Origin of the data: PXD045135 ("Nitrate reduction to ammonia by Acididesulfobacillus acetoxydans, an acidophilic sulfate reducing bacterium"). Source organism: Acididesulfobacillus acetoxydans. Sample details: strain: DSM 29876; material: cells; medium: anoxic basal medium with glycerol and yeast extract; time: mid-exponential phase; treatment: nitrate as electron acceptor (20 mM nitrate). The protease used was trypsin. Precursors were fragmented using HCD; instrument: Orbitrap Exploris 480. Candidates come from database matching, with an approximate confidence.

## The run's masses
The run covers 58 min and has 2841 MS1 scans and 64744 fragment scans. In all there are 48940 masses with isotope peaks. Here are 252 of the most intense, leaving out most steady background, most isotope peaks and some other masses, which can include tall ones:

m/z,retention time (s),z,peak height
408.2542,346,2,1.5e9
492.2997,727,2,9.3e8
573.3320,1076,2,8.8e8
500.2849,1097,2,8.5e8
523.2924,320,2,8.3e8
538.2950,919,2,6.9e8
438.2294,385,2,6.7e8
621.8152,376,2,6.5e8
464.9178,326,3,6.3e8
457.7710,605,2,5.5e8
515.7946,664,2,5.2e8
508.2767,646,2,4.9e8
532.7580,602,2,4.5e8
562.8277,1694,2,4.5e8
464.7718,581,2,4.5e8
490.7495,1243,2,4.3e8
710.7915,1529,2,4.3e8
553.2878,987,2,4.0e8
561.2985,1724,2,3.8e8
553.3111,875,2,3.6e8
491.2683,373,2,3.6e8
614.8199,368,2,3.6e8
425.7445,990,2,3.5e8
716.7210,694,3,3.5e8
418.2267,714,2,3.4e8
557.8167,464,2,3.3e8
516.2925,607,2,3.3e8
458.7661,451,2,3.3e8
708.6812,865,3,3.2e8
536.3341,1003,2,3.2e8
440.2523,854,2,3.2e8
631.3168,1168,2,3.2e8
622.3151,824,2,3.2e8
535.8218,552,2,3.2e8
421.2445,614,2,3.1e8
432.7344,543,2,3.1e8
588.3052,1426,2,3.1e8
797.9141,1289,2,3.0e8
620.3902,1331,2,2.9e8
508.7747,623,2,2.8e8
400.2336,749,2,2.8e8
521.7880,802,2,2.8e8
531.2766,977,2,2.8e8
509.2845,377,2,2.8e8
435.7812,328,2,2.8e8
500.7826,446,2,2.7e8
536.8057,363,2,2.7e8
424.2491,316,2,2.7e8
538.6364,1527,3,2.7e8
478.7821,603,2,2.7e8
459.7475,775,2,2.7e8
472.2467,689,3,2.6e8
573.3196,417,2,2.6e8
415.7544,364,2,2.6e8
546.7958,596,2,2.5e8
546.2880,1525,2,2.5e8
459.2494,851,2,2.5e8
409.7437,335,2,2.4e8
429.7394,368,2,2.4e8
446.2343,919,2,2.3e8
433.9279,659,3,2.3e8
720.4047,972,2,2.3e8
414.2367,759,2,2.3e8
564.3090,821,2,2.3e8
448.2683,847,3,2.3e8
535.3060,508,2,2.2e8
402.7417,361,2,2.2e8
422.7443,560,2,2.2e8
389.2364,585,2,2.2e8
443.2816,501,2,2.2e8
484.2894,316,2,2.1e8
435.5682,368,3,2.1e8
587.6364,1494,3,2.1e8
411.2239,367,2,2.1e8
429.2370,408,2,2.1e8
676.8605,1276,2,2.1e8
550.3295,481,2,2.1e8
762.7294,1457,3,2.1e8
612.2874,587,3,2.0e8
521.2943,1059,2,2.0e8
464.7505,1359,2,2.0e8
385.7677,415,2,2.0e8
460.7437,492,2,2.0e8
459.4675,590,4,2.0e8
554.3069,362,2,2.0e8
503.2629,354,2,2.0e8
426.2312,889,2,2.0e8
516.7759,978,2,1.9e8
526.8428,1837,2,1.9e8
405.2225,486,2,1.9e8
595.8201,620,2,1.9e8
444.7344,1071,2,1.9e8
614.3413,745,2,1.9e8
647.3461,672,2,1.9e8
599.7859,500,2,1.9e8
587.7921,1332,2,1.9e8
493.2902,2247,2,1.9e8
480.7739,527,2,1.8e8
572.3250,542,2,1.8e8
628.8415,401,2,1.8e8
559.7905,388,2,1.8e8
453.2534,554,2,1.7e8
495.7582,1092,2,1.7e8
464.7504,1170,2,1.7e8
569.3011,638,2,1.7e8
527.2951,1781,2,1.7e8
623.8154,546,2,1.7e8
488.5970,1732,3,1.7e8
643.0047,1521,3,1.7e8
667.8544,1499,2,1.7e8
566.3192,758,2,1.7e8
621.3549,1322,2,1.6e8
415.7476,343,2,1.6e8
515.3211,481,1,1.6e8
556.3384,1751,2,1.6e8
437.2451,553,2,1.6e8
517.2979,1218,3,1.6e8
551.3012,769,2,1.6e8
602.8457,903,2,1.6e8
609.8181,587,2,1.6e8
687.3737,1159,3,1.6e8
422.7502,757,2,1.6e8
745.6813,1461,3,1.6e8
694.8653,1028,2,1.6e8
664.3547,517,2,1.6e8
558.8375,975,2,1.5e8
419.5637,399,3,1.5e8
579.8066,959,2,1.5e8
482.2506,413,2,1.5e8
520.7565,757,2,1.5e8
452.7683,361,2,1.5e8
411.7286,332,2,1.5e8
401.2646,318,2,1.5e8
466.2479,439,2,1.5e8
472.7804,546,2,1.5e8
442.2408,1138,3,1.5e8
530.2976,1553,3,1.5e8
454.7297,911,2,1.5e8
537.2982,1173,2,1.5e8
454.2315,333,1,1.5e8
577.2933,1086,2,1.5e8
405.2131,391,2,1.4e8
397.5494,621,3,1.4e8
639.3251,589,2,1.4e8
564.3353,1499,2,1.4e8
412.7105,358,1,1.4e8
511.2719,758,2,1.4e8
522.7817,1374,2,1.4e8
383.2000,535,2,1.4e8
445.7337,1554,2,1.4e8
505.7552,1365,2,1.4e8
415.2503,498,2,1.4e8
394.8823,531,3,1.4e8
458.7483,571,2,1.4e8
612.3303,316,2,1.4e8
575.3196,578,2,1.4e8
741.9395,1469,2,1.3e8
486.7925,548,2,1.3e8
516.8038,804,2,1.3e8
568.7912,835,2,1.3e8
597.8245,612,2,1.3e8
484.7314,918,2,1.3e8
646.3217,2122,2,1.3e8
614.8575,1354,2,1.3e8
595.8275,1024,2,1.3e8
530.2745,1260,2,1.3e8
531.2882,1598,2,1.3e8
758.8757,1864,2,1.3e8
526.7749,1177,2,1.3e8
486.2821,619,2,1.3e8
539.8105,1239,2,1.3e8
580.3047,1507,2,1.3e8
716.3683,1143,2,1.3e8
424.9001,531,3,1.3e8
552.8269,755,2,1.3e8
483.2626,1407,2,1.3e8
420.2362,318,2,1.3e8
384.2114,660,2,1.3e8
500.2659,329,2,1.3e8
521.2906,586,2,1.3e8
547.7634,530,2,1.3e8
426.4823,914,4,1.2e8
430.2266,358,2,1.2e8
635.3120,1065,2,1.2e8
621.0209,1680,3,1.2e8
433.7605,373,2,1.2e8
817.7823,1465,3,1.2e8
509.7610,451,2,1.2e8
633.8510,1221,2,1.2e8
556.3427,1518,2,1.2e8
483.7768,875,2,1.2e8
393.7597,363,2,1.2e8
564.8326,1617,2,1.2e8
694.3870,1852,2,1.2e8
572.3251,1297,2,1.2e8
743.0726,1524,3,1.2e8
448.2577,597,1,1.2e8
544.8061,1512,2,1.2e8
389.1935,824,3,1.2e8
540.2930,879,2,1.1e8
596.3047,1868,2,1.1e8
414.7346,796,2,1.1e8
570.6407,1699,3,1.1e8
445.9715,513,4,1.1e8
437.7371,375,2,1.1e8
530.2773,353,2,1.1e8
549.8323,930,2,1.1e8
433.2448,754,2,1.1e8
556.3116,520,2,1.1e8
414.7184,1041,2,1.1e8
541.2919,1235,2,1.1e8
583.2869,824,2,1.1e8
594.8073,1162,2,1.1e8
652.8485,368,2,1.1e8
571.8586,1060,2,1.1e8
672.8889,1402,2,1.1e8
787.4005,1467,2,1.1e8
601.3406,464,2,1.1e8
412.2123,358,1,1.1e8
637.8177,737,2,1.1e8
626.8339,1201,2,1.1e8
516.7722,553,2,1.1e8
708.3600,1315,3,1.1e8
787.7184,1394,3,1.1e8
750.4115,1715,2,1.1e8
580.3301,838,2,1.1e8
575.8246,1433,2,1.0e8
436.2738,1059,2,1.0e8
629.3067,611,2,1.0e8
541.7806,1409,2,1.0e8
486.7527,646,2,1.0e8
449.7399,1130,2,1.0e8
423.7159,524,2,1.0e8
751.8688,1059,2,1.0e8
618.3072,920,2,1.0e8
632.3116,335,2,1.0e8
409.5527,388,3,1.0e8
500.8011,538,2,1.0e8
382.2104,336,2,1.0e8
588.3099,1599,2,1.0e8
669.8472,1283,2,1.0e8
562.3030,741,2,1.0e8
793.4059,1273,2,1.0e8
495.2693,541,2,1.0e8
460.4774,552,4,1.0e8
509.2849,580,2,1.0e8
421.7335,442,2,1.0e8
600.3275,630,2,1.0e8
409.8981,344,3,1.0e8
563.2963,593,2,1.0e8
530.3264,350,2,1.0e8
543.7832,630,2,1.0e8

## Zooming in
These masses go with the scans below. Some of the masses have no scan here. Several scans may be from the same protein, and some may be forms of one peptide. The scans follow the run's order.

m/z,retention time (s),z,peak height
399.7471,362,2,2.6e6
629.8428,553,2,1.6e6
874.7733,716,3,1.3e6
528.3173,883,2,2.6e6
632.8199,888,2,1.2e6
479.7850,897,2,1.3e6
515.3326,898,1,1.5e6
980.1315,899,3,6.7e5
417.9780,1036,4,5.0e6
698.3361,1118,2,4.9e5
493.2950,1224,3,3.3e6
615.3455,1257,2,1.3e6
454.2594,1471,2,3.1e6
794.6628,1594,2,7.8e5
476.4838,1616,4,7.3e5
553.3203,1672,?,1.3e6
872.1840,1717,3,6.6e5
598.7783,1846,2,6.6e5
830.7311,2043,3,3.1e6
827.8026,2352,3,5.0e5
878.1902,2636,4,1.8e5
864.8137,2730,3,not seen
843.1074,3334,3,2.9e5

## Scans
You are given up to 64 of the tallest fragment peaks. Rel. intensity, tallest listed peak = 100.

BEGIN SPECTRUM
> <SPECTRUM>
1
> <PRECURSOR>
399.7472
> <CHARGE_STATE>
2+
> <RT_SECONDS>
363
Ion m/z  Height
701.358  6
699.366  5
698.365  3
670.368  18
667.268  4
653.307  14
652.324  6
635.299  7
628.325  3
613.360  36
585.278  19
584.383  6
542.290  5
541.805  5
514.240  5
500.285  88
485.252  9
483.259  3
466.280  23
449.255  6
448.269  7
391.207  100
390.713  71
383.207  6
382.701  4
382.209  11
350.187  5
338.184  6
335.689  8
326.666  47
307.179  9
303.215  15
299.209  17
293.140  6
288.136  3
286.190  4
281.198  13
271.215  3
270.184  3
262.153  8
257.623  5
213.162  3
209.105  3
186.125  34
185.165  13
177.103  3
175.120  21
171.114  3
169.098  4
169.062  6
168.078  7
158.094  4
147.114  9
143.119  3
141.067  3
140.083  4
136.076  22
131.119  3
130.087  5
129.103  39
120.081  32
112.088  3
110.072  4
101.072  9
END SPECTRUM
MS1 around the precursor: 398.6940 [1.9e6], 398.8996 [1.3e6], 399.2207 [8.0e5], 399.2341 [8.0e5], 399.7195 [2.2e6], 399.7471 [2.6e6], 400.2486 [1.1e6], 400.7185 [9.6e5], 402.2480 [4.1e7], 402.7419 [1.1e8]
What it could be:
#1 GKIPVER - fair
Peaks accounted for: y1 +R (175.12), y4 +PVE (500.29), b2 +GK (186.13), b3 +I (299.21), y1-NH3 (158.09), y4-NH3 (483.26), b2-NH3 (169.10), b3-H2O (281.20), a3 (271.22), Imm-R-NH3 (112.09)

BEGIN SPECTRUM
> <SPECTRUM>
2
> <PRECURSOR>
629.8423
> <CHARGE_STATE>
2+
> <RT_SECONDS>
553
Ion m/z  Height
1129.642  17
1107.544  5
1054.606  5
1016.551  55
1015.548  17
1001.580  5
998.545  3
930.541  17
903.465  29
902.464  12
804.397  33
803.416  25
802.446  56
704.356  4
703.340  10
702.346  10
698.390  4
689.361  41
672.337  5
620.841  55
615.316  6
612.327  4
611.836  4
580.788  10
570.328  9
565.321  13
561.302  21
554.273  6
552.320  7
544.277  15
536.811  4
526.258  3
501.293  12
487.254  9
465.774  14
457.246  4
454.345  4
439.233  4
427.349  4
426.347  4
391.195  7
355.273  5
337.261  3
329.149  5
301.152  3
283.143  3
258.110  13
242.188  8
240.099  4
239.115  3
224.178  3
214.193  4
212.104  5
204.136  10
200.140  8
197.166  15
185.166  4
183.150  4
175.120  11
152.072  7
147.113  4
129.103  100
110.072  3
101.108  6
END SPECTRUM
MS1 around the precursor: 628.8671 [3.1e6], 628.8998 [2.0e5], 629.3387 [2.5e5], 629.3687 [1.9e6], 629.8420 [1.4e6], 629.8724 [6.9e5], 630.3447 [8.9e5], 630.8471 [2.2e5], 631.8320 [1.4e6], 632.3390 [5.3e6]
What it could be:
#1 EGAAKIQGISER - firm
Peaks accounted for: y1 +R (175.12), y3 +SE (391.20), y5 +GI (561.30), y6 +Q (689.36), y7 +I (802.45), y8 +K (930.54), y8++ (465.77), y9 +A (1001.58), y9++ (501.29), y10++ +A (536.81), y11 +G (1129.64), y11++ (565.32), b3 +EGA (258.11), b4 +A (329.15), b5 +K (457.25), b6 +I (570.33), b7 +Q (698.39), y4-NH3 (487.25), y5-NH3 (544.28), y6-NH3 (672.34), y10-H2O (1054.61), b3-H2O (240.10), b5-H2O (439.23), b6-H2O (552.32), a4 (301.15), p-H2O++ (620.84), internal AK (200.14), Imm-K (101.11)
Apparently also in the isolation window: KILVTSAGPGEGK, charge 2, m/z 628.87; its peaks: y1 (147.11), y2 (204.14), b2 (242.19), b3 (355.27), y7 (615.32), y8 (702.35), y10 (902.46), y11 (1015.55)

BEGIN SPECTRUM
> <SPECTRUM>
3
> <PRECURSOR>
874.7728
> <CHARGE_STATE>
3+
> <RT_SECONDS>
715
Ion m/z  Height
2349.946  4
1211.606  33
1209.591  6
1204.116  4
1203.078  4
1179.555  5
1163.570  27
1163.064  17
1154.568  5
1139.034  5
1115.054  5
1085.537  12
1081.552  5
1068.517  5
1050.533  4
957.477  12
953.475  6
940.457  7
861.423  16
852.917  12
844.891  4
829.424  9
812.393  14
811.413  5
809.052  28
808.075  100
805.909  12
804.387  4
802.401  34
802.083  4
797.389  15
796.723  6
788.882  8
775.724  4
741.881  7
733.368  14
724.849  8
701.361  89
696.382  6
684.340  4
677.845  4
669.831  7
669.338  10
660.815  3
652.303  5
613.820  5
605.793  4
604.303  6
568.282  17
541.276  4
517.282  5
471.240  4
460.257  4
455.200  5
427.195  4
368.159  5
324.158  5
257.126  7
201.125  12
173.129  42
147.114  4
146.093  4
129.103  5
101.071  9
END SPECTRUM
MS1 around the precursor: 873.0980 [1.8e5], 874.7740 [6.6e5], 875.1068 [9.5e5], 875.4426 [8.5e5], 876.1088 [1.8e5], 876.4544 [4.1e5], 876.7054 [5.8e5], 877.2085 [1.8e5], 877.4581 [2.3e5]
What it could be:
#1 TVPPEMIKQEQQQQQQPSGGQQK - good
Peaks accounted for: y1 +K (147.11), y4 +GQQ (460.26), y5 +G (517.28), y6 +S (604.30), y7 +P (701.36), y8 +Q (829.42), y9 +Q (957.48), y10 +Q (1085.54), y20++ (1163.06), y21++ +P (1211.61), b2 +TV (201.13), y1-H2O (129.10), y7-NH3 (684.34), y8-H2O (811.41), y8-NH3 (812.39), y9-NH3 (940.46), y10-NH3 (1068.52), y20-NH3++ (1154.57), y21-NH3++ (1203.08), a2 (173.13), internal PPE (324.16), internal PSGGQ (427.20), internal PPEM (455.20), internal PPEMI (568.28), internal PPEMIK (696.38), Imm-Q (101.07), y20++ isotope (1163.57)

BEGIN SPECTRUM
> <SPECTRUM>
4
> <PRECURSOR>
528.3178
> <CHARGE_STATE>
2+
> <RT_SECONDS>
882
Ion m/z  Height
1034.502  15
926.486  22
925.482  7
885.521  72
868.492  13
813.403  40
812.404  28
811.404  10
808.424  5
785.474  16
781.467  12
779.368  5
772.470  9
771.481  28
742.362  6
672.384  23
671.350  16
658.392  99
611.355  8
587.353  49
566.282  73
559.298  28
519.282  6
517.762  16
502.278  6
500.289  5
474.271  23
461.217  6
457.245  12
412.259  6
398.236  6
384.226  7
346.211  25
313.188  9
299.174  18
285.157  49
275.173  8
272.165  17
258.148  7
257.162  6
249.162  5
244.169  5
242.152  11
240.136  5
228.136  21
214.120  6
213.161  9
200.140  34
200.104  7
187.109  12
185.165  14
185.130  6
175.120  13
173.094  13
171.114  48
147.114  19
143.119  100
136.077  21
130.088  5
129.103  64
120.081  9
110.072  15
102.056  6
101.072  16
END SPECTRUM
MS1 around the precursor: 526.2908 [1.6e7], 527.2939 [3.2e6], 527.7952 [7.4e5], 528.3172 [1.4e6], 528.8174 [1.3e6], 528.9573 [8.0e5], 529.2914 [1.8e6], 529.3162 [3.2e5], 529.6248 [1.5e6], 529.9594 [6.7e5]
What it could be:
#1 AVNLALQAQK - firm
Peaks accounted for: y1 +K (147.11), y2 +Q (275.17), y3 +A (346.21), y4 +Q (474.27), y5 +L (587.35), y6 +A (658.39), y7 +L (771.48), y8 +N (885.52), b2 +AV (171.11), b3 +N (285.16), b8 (781.47), y1-H2O (129.10), y1-NH3 (130.09), y2-NH3 (258.15), y4-NH3 (457.25), y8-NH3 (868.49), a2 (143.12), a3 (257.16), internal LA (185.13), internal QA (200.10), internal NL-CO (200.14), internal VN (214.12), internal NL (228.14), internal LQ (242.15), internal NLA (299.17), internal ALQ (313.19), internal ALQA (384.23), internal NLAL (412.26), Imm-Q (101.07)

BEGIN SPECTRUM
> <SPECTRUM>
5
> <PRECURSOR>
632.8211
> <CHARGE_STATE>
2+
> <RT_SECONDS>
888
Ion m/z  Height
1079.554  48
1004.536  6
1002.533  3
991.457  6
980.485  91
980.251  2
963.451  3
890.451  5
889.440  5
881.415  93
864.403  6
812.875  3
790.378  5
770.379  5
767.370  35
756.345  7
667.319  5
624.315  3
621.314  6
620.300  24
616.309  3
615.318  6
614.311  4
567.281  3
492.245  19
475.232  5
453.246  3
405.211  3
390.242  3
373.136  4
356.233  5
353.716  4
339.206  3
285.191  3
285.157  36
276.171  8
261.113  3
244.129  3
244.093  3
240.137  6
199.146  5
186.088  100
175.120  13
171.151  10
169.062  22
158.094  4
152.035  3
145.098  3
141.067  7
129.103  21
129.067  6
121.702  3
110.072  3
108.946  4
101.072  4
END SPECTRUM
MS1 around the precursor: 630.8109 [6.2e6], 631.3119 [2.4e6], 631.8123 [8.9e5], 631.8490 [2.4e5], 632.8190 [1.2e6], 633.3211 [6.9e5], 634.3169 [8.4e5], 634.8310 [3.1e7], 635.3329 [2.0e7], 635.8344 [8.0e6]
What it could be:
#1 GQVVNFQSETR - firm
Peaks accounted for: y1 +R (175.12), y2 +T (276.17), y3 +E (405.21), y4 +S (492.25), y5 +Q (620.30), y6 +F (767.37), y7 +N (881.42), y8 +V (980.49), y9 +V (1079.55), b2 +GQ (186.09), b3 +V (285.16), y8-NH3 (963.45), b2-NH3 (169.06), a2 (158.09), internal VV-CO (171.15), internal VV (199.15), Imm-Q (101.07)

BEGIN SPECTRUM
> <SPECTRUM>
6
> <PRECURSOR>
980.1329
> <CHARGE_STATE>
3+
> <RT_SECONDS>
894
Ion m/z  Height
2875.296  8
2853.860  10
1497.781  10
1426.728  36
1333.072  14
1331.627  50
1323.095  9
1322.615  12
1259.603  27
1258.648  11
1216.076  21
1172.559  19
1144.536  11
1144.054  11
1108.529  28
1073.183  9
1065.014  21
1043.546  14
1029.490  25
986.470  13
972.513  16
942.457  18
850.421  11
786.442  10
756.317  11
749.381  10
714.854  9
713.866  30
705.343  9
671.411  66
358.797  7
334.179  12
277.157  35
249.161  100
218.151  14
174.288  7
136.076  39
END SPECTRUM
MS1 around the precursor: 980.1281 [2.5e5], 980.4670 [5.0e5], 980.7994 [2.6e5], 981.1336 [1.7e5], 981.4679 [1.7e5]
What it could be:
#1 YIGSSSGASASSGQGGSAPASQAGEDPLKDAK - firm
Peaks accounted for: y2 +AK (218.15), y6 (671.41), y7 +D (786.44), y9 +GE (972.51), y10 +A (1043.55), y12 +SQ (1258.65), y14 +PA (1426.73), y14++ (713.87), y15 +A (1497.78), y15++ (749.38), y20++ (942.46), y22++ +SS (1029.49), y23++ +A (1065.01), y24++ +S (1108.53), y25++ +A (1144.05), y26++ +G (1172.56), y27++ +S (1216.08), y28++ +S (1259.60), y30++ +GS (1331.63), b2 +YI (277.16), b3 +G (334.18), y14-NH3++ (705.34), y30-H2O++ (1322.62), y30-NH3++ (1323.10), a2 (249.16), Imm-Y (136.08)

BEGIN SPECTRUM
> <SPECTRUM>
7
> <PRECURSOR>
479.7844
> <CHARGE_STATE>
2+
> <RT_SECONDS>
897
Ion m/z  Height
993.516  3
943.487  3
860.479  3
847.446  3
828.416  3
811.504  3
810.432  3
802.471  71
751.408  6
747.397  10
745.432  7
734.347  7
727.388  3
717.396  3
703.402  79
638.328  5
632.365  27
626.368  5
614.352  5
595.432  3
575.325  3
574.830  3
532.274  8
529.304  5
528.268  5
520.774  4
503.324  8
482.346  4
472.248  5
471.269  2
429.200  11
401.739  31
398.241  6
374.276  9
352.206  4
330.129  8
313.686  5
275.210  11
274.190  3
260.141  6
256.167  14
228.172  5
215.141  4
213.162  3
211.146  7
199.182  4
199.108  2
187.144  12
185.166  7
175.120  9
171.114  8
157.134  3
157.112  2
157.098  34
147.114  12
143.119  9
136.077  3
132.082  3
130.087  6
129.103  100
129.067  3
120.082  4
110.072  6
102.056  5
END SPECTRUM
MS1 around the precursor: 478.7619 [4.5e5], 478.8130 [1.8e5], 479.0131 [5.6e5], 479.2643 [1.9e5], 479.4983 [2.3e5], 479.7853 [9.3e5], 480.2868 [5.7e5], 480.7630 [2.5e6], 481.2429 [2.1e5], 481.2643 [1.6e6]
What it could be:
#1 GVVAEEVKK - firm
Peaks accounted for: y1 +K (147.11), y2 +K (275.21), y3 +V (374.28), y4 +E (503.32), y5 +E (632.37), y6 +A (703.40), y6++ (352.21), y7 +V (802.47), y7++ (401.74), b2 +GV (157.10), b3 +V (256.17), y1-NH3 (130.09), y5-H2O (614.35), a2 (129.10), a3 (228.17), p-NH3++ (471.27), internal VA-CO (143.12), internal VA (171.11), internal AEE (330.13), internal VAEE (429.20), Imm-E (102.06)

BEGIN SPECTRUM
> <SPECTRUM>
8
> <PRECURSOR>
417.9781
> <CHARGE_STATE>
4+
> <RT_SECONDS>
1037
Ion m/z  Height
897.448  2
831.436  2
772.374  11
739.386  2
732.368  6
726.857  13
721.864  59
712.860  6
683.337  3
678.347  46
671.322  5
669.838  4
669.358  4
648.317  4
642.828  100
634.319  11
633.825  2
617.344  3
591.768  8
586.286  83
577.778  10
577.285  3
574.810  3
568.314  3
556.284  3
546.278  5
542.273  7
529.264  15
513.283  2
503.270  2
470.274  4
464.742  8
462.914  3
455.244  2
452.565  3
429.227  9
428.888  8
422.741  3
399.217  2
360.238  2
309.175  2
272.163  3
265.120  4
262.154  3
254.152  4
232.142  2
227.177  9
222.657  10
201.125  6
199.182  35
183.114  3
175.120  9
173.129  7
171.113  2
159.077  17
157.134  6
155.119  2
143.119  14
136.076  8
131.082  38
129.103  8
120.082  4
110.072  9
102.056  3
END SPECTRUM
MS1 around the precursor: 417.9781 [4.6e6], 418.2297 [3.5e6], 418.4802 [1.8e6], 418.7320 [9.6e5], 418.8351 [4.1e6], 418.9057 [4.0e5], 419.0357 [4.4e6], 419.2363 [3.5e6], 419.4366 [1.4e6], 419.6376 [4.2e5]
What it could be:
#1 ILSALNERPEFHSR - firm
Peaks accounted for: y1 +R (175.12), y2 +S (262.15), y3 +H (399.22), y4 +F (546.28), y6 +PE (772.37), y7++ +R (464.74), y8++ +E (529.26), y9++ +N (586.29), y10++ +L (642.83), y10+++ (428.89), y11++ +A (678.35), y11+++ (452.57), y12++ +S (721.86), b2 +IL (227.18), y9-H2O++ (577.29), y9-NH3++ (577.78), y10-H2O++ (633.83), y10-NH3++ (634.32), y11-NH3++ (669.84), y12-H2O++ (712.86), b13-NH3++ (739.39), a2 (199.18), internal SA-CO (131.08), internal SA (159.08), internal LS-CO (173.13), internal LS-H2O (183.11), internal LS (201.13), internal LSA-H2O (254.15), internal LSA (272.16), internal LNER (513.28), Imm-E (102.06), Imm-H (110.07), Imm-F (120.08), y10+++ isotope (429.23)
Apparently also in the isolation window: AVLTHGFLVDEQGRK, charge 4, m/z 418.23; its peaks: b2 (171.11), y3 (360.24), y5 (617.34), y6 (732.37), y7 (831.44)

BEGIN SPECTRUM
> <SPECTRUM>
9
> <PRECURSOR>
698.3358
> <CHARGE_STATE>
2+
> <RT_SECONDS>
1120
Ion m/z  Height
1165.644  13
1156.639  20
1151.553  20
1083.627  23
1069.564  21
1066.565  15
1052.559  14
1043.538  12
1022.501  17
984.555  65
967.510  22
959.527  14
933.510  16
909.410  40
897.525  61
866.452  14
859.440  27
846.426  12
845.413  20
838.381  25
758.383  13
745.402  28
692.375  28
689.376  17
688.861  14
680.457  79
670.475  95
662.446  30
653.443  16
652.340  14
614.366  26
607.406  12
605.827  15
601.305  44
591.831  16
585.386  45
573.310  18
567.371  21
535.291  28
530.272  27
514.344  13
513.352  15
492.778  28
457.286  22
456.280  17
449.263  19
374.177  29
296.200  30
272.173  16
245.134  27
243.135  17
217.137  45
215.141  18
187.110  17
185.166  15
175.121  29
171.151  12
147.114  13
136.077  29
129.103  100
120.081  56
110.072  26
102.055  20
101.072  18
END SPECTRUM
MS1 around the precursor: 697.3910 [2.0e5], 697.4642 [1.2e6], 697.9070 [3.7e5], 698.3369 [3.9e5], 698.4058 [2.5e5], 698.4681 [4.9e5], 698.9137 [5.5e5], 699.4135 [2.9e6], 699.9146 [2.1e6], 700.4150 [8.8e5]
What it could be:
#1 MLELAEM[Oxidation]TGQTR - good
Peaks accounted for: y1 +R (175.12), y7 (838.38), y8 +A (909.41), y9 +L (1022.50), y10 +E (1151.55), b2 +ML (245.13), b3 +E (374.18), y8-CH4SO (845.41), a2 (217.14), Imm-Q (101.07), Imm-E (102.06)

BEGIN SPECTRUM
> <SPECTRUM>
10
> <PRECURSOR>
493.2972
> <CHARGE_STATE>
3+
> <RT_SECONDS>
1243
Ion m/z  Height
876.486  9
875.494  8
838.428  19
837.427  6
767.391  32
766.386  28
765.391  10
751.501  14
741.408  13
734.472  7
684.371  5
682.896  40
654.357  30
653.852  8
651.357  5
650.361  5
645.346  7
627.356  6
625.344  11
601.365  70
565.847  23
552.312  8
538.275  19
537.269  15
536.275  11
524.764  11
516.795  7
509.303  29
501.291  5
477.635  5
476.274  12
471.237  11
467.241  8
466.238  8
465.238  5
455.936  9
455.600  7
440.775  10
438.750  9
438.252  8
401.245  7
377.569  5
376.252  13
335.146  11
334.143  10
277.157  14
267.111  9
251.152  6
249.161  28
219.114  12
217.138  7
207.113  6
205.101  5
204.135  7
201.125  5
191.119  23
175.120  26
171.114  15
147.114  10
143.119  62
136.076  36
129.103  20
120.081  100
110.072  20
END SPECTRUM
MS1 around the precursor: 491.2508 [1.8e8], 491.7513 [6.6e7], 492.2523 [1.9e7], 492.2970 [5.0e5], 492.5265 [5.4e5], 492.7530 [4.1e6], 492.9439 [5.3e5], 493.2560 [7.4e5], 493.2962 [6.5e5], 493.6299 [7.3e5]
What it could be:
#1 LYALHEPLPLRR - firm
Peaks accounted for: y1 +R (175.12), y6 (751.50), y6++ (376.25), y7++ +E (440.78), y8++ +H (509.30), y9++ +L (565.85), y9+++ (377.57), y10++ +A (601.37), y10+++ (401.25), y11++ +Y (682.90), y11+++ (455.60), b2 +LY (277.16), y6-NH3 (734.47), a2 (249.16), Imm-H (110.07), Imm-Y (136.08), y11+++ isotope (455.94)

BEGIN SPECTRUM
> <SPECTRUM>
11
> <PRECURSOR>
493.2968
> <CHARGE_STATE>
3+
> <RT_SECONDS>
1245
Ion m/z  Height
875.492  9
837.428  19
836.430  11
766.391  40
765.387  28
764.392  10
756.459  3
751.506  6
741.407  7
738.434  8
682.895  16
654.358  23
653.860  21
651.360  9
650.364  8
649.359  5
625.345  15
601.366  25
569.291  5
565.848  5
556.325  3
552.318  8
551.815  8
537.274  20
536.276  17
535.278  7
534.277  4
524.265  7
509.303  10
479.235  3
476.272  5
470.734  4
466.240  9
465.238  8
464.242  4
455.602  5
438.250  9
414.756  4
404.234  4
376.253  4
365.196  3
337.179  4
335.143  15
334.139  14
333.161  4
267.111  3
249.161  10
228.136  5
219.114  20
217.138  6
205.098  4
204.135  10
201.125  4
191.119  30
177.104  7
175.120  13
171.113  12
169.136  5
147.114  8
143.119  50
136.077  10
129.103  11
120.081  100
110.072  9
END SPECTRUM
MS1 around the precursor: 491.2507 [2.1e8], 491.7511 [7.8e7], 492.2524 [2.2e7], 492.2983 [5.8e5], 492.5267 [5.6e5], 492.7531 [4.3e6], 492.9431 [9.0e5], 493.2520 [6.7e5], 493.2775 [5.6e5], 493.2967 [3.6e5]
Same precursor as scan 10 and at about the same time. Recurring here: that scan's y1, y6, y6++, y8++, y9++, y10++, y11++ and y11+++.
What it could be:
#1 LYALHEPLPLRR - good
Peaks accounted for: y1 +R (175.12), y6 (751.51), y6++ (376.25), y8++ +HE (509.30), y9++ +L (565.85), y10++ +A (601.37), y11++ +Y (682.90), y11+++ (455.60), a2 (249.16), Imm-H (110.07), Imm-Y (136.08)
Apparently also in the isolation window: GLGFAGVHIGGHNIK, charge 3, m/z 492.94; its peaks: y1 (147.11), b2 (171.11), b3 (228.14), y6 (625.35), y7 (738.43), y8 (875.49)

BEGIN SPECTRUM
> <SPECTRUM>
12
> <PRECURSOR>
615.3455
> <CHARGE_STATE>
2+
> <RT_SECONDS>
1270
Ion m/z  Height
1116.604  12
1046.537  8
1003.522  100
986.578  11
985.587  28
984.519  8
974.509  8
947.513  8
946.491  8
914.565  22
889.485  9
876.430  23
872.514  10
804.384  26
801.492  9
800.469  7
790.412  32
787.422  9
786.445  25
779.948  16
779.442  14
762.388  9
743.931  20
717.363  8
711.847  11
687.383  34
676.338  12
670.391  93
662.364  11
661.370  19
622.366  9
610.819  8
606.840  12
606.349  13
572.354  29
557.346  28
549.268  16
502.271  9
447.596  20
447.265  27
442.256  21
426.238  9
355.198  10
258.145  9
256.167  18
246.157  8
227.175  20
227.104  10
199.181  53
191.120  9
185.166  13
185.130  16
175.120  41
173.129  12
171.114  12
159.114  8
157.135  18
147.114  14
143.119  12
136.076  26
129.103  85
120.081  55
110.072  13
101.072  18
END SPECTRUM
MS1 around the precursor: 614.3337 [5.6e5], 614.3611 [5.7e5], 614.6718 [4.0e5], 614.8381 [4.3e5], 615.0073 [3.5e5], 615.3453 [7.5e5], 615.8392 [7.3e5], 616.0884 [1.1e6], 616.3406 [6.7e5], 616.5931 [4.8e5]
What it could be:
#1 ILGGVEANITSR - good
Peaks accounted for: y1 +R (175.12), y6 (661.37), y7 +E (790.41), y8 +V (889.49), y9 +G (946.49), y10 +G (1003.52), y10++ (502.27), y11 +L (1116.60), b2 +IL (227.18), b7-H2O (622.37), a2 (199.18), p-H2O++ (606.35), p-NH3++ (606.84)
Apparently also in the isolation window: GAYKEPASVAFPEKAKVDGNLLR, charge 4, m/z 615.83; its peaks: b5 (549.27), y5 (572.35), y6 (687.38), b7 (717.36), y9 (985.59)

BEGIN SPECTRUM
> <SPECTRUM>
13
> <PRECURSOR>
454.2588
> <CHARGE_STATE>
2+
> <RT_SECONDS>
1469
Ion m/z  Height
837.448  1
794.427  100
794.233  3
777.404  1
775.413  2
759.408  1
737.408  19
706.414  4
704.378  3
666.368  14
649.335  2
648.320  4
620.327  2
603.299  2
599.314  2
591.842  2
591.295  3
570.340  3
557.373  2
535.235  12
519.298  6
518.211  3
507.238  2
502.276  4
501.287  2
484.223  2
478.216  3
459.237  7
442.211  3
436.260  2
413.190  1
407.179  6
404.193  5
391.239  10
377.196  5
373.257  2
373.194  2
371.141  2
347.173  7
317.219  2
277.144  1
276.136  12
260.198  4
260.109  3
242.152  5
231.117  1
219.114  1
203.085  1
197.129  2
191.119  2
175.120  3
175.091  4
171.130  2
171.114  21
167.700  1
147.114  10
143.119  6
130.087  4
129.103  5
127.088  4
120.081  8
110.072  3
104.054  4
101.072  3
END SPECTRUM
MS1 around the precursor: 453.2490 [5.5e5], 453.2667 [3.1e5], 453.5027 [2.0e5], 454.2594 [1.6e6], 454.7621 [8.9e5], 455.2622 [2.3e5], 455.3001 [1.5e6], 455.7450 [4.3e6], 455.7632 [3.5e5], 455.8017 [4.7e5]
What it could be:
#1 IGAFQMIK - firm
Peaks accounted for: y1 +K (147.11), y2 +I (260.20), y3 +M (391.24), y4 +Q (519.30), y5 +F (666.37), y6 +A (737.41), y7 +G (794.43), b2 +IG (171.11), b3 +A (242.15), b6 +FQM (648.32), y1-H2O (129.10), y1-NH3 (130.09), y4-H2O (501.29), y4-NH3 (502.28), y5-NH3 (649.34), y7-NH3 (777.40), a2 (143.12), a6 (620.33), internal AF-CO (191.12), internal AF (219.11), internal QM (260.11), internal FQ (276.14), internal AFQ (347.17), internal QMI (373.19), internal GAFQ (404.19), internal FQM (407.18), internal AFQM (478.22), Imm-Q (101.07), Imm-M (104.05), Imm-F (120.08)

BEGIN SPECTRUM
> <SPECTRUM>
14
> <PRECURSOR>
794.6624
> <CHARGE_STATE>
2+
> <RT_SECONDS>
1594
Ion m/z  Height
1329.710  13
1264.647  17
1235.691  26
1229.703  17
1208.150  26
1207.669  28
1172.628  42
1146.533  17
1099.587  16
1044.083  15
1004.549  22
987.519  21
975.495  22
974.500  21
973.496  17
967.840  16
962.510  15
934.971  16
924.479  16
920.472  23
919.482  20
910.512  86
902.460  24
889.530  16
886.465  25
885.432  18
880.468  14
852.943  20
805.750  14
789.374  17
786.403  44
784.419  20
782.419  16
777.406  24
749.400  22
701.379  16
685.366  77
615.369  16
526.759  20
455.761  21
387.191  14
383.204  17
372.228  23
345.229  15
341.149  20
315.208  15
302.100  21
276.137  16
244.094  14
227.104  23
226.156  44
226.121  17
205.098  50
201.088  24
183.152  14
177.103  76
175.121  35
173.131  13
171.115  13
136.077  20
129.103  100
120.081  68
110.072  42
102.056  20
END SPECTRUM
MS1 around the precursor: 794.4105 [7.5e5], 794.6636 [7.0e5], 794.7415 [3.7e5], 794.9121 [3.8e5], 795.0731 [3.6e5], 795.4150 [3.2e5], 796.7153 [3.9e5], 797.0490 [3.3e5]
What it could be: unknown

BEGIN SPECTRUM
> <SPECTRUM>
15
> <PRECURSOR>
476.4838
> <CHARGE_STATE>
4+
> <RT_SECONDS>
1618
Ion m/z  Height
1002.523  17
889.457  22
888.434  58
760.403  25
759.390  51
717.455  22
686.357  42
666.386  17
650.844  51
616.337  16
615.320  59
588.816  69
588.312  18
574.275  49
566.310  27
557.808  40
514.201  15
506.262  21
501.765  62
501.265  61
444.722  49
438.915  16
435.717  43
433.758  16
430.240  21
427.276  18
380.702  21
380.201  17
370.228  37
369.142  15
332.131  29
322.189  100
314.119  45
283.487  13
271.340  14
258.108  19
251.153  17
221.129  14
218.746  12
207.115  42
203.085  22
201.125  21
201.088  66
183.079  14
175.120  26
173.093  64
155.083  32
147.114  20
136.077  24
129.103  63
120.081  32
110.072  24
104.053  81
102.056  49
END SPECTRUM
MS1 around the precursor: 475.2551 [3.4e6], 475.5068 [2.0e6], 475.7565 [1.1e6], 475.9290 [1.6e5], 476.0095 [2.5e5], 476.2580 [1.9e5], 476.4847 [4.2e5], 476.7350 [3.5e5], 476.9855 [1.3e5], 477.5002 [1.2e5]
What it could be:
#1 EAMAEAADLLEGKHDFR - firm
Peaks accounted for: y1 +R (175.12), y2 +F (322.19), y4 +HD (574.28), y6 +GK (759.39), y6++ (380.20), y7 +E (888.43), y7++ (444.72), y8++ +L (501.27), y9++ +L (557.81), y10++ +D (615.32), y11++ +A (650.84), y12++ +A (686.36), b2 +EA (201.09), b3 +M (332.13), y7-H2O++ (435.72), b2-H2O (183.08), b3-H2O (314.12), b5-H2O (514.20), a1 (102.06), a2 (173.09), internal AM (203.09), internal AAD (258.11), Imm-M (104.05), Imm-H (110.07), Imm-F (120.08), y8++ isotope (501.77)

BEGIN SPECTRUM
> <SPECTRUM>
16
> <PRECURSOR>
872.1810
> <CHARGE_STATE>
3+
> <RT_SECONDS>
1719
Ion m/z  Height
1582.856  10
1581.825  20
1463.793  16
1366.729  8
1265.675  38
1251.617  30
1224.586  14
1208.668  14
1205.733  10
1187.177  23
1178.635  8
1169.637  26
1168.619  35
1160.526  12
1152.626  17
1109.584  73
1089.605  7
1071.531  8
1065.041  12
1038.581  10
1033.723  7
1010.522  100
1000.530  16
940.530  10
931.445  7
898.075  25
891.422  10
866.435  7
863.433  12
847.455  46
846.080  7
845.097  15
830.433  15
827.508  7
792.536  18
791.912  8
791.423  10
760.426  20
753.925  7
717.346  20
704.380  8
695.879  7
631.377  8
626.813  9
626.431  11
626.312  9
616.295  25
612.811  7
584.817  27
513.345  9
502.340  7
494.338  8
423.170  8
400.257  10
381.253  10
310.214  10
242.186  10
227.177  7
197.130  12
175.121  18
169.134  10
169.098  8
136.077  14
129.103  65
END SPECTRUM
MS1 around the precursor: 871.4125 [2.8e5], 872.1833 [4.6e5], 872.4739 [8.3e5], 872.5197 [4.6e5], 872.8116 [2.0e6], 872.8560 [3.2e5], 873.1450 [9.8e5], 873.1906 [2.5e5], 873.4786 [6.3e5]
What it could be:
#1 KIPVLAIGKIPAGSTPAGLITPDQEK - good
Peaks accounted for: y5 (616.30), y6 +T (717.35), y7 +I (830.43), y9 +GL (1000.53), y11 +PA (1168.62), y11++ (584.82), y16 (1581.83), y16++ (791.42), y24++ (1187.18), b2 +KI (242.19), b8 (792.54), b10 +KI (1033.72), y1-H2O (129.10), y12-NH3++ (626.81), b18-H2O++ (827.51), internal IPV (310.21), internal PVLA (381.25), internal PVLAI (494.34)
Apparently also in the isolation window: TKAVLINSPNNPTGVVYSEETILR, charge 3, m/z 872.47; its peaks: y1 (175.12), b4 (400.26), y4 (502.34), b5 (513.35), y5 (631.38), y6 (760.43), y7 (847.46), y8 (1010.52), y9 (1109.58), y11 (1265.68), y12 (1366.73)

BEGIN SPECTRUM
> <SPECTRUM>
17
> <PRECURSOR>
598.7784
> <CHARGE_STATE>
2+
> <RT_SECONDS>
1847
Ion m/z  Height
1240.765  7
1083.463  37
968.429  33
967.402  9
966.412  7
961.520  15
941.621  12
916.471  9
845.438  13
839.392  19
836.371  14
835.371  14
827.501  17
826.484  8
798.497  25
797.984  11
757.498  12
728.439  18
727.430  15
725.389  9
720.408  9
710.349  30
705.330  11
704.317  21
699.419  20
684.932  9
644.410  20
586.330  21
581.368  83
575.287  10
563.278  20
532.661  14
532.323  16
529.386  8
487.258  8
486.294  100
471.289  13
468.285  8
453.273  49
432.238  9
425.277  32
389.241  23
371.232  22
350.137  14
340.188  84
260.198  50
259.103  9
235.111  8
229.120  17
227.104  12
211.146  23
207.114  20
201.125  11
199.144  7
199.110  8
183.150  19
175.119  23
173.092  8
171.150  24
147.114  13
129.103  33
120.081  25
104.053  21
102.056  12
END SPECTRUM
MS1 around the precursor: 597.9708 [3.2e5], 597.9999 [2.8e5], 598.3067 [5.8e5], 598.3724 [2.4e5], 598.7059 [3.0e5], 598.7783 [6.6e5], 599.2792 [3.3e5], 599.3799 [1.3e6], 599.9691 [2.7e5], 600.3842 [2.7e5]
What it could be:
#1 IDEEFMAWR - firm
Peaks accounted for: y1 +R (175.12), y3 +AW (432.24), y4 +M (563.28), y5 +F (710.35), y6 +E (839.39), y7 +E (968.43), y8 +D (1083.46), b2 +ID (229.12), a2 (201.13), Imm-E (102.06), Imm-M (104.05), Imm-F (120.08)
Apparently also in the isolation window: VVPEKDALALIDLKIR, charge 3, m/z 598.37; its peaks: b2 (199.14), y4 (529.39), y5 (644.41), y6 (757.50), y8 (941.62), y11 (1240.77)

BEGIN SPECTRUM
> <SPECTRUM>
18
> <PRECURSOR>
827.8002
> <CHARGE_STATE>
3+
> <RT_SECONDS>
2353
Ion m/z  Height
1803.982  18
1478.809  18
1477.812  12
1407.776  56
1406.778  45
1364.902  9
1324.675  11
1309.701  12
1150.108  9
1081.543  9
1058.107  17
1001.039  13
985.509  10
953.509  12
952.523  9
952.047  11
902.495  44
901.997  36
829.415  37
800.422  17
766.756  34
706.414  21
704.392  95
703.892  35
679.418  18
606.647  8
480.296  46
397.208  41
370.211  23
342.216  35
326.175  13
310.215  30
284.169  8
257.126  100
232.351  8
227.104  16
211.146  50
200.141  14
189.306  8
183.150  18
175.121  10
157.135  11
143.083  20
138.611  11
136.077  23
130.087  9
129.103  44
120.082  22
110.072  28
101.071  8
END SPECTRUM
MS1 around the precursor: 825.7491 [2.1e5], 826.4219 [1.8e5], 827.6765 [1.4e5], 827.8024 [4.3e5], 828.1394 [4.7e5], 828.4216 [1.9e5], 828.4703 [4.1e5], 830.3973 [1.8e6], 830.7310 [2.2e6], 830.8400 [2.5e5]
What it could be:
#1 AANIPLVPEVAPPEELFTIPVHK - good
Peaks accounted for: y2 +HK (284.17), y4 +PV (480.30), y12 (1406.78), y12++ (703.89), y13 +A (1477.81), y16++ +PEV (902.00), b2 +AA (143.08), b3 +N (257.13), b4 +I (370.21), b7 +PLV (679.42), y1-H2O (129.10), y1-NH3 (130.09), a4 (342.22), internal PLV (310.22), internal VPE (326.18), internal PEVA (397.21), Imm-H (110.07), Imm-F (120.08), y16++ isotope (902.50), y12 isotope (1407.78), y13 isotope (1478.81)

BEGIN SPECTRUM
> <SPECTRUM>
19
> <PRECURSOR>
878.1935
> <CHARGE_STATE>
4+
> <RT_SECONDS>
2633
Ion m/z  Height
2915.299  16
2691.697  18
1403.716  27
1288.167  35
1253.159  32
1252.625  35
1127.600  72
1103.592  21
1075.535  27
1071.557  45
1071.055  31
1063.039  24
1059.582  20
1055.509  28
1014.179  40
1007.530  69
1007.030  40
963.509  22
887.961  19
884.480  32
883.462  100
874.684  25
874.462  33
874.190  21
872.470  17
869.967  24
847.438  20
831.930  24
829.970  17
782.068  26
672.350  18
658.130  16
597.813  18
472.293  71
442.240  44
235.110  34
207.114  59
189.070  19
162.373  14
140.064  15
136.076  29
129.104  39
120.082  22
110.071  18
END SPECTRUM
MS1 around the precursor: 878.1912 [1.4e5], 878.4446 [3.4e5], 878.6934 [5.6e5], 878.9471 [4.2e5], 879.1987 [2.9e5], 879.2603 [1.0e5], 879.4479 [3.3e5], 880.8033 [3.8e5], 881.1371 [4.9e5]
What it could be:
#1 SFDQQVVMASYIQSYMSEIDKKSELEAALAK - tentative
Peaks accounted for: y17++ (963.51), y18++ +S (1007.03), y19++ +Q (1071.06), y20++ +I (1127.60), y23++ +ASY (1288.17), b2 +SF (235.11), y1-H2O (129.10), a2 (207.11), Imm-F (120.08), Imm-Y (136.08), y18++ isotope (1007.53), y19++ isotope (1071.56)

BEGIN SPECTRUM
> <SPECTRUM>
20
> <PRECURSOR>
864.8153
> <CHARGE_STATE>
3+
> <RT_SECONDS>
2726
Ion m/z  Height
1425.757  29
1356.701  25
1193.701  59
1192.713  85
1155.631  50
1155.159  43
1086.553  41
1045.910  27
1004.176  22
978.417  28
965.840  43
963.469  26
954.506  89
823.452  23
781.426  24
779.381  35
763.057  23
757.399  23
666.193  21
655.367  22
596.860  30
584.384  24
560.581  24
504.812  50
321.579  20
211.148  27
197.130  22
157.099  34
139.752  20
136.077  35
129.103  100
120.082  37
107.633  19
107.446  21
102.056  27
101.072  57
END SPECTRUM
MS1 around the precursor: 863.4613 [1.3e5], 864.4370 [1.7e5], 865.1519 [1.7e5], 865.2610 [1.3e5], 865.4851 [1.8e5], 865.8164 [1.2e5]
What it could be: not identified

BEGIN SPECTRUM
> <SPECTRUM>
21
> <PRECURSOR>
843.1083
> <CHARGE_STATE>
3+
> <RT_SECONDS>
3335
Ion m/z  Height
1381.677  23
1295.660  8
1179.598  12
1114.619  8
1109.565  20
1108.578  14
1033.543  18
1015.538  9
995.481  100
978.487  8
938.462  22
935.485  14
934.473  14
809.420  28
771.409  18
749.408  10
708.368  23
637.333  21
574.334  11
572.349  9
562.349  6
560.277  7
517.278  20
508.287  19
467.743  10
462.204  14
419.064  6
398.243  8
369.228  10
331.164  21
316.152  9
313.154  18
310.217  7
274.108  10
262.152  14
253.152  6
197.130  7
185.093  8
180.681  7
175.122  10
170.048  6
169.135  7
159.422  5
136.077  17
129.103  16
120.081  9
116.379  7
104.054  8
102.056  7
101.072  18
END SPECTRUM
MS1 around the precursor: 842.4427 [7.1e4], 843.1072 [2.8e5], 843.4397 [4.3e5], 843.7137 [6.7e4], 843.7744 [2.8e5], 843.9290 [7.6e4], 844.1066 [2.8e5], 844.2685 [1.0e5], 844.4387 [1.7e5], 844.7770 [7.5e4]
What it could be:
#1 TTQMPVIYVISDALGETAEFVSR - good
Peaks accounted for: y1 +R (175.12), y2 +S (262.15), y4 +FV (508.29), y5 +E (637.33), y6 +A (708.37), y7 +T (809.42), y8 +E (938.46), y9 +G (995.48), y10 +L (1108.58), y11 +A (1179.60), y13 +SD (1381.68), y17++ (935.49), b3 +TTQ (331.16), b4 +M (462.20), b7 +PVI (771.41), b8 +Y (934.47), b9 +V (1033.54), b2-H2O (185.09), b3-H2O (313.15), b9-H2O (1015.54), internal PV-CO (169.14), internal PV (197.13), internal ISD (316.15), internal PVIYV (572.35), Imm-Q (101.07), Imm-E (102.06), Imm-M (104.05), Imm-F (120.08), Imm-Y (136.08)

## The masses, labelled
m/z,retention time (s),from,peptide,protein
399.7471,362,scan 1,GKIPVER (uncertain),"truA, if the peptide is right"
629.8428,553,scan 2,EGAAKIQGISER,Methyl-accepting chemotaxis protein (A0A8S0XUJ7)
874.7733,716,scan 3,TVPPEMIKQEQQQQQQPSGGQQK,"ABC-type sugar transport system, periplasmic component (A0A8S0W1Q1)"
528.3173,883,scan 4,AVNLALQAQK,"ABC-type sugar transport system, periplasmic component (A0A8S0W1Q1)"
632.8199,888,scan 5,GQVVNFQSETR,truA
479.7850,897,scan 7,GVVAEEVKK,Methyl-accepting chemotaxis protein (A0A8S0XUJ7)
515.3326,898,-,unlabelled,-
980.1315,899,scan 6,YIGSSSGASASSGQGGSAPASQAGEDPLKDAK,"ABC-type sugar transport system, periplasmic component (A0A8S0W1Q1)"
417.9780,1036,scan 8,ILSALNERPEFHSR,truA
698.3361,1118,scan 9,MLELAEM[Oxidation]TGQTR,Methyl-accepting chemotaxis protein (A0A8S0XUJ7)
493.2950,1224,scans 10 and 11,LYALHEPLPLRR,truA
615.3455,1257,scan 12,ILGGVEANITSR,DNA-directed DNA polymerase (A0A8S0XXL6)
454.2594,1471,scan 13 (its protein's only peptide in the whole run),IGAFQMIK,Acyl-CoA dehydrogenase/oxidase C-terminal (A0A8S0WFP2) (rests on one peptide)
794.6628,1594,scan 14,unlabelled,-
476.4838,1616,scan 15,EAMAEAADLLEGKHDFR,truA
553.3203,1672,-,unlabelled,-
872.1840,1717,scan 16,KIPVLAIGKIPAGSTPAGLITPDQEK,"ABC-type sugar transport system, periplasmic component (A0A8S0W1Q1)"
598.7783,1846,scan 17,IDEEFMAWR,Methyl-accepting chemotaxis protein (A0A8S0XUJ7)
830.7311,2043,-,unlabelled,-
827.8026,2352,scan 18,AANIPLVPEVAPPEELFTIPVHK,"Putative pyruvate, phosphate dikinase regulatory protein (A0A8S0X271)"
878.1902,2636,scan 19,SFDQQVVMASYIQSYMSEIDKKSELEAALAK (uncertain),"Methyl-accepting chemotaxis protein (A0A8S0XUJ7), if the peptide is right"
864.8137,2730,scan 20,unlabelled,-
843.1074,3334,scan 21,TTQMPVIYVISDALGETAEFVSR,"Putative pyruvate, phosphate dikinase regulatory protein (A0A8S0X271)"

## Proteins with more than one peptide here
- Scans 2, 7, 9 and 17: 4 peptides of Methyl-accepting chemotaxis protein (DEACI_0123, A0A8S0XUJ7). These scans cover residues 83-91, 232-255 and 304-312 of its 418 residues. Scan 19 may belong here too.
- Scans 3, 4, 6 and 16: 4 peptides of ABC-type sugar transport system, periplasmic component (DEACI_0325, A0A8S0W1Q1). These scans cover residues 77-108, 127-152, 342-351 and 448-470 of its 489 residues.
- Scans 5, 8, 10, 11 and 15: 4 peptides of tRNA pseudouridine synthase A (truA, A0A8S0VVW8). These scans cover residues 61-71, 91-104 and 128-156 of its 268 residues. Scan 1 may belong here too.
- Scans 18 and 21: 2 peptides of Putative pyruvate, phosphate dikinase regulatory protein (DEACI_1287, A0A8S0X271). These scans cover residues 2-24 and 171-193 of its 273 residues.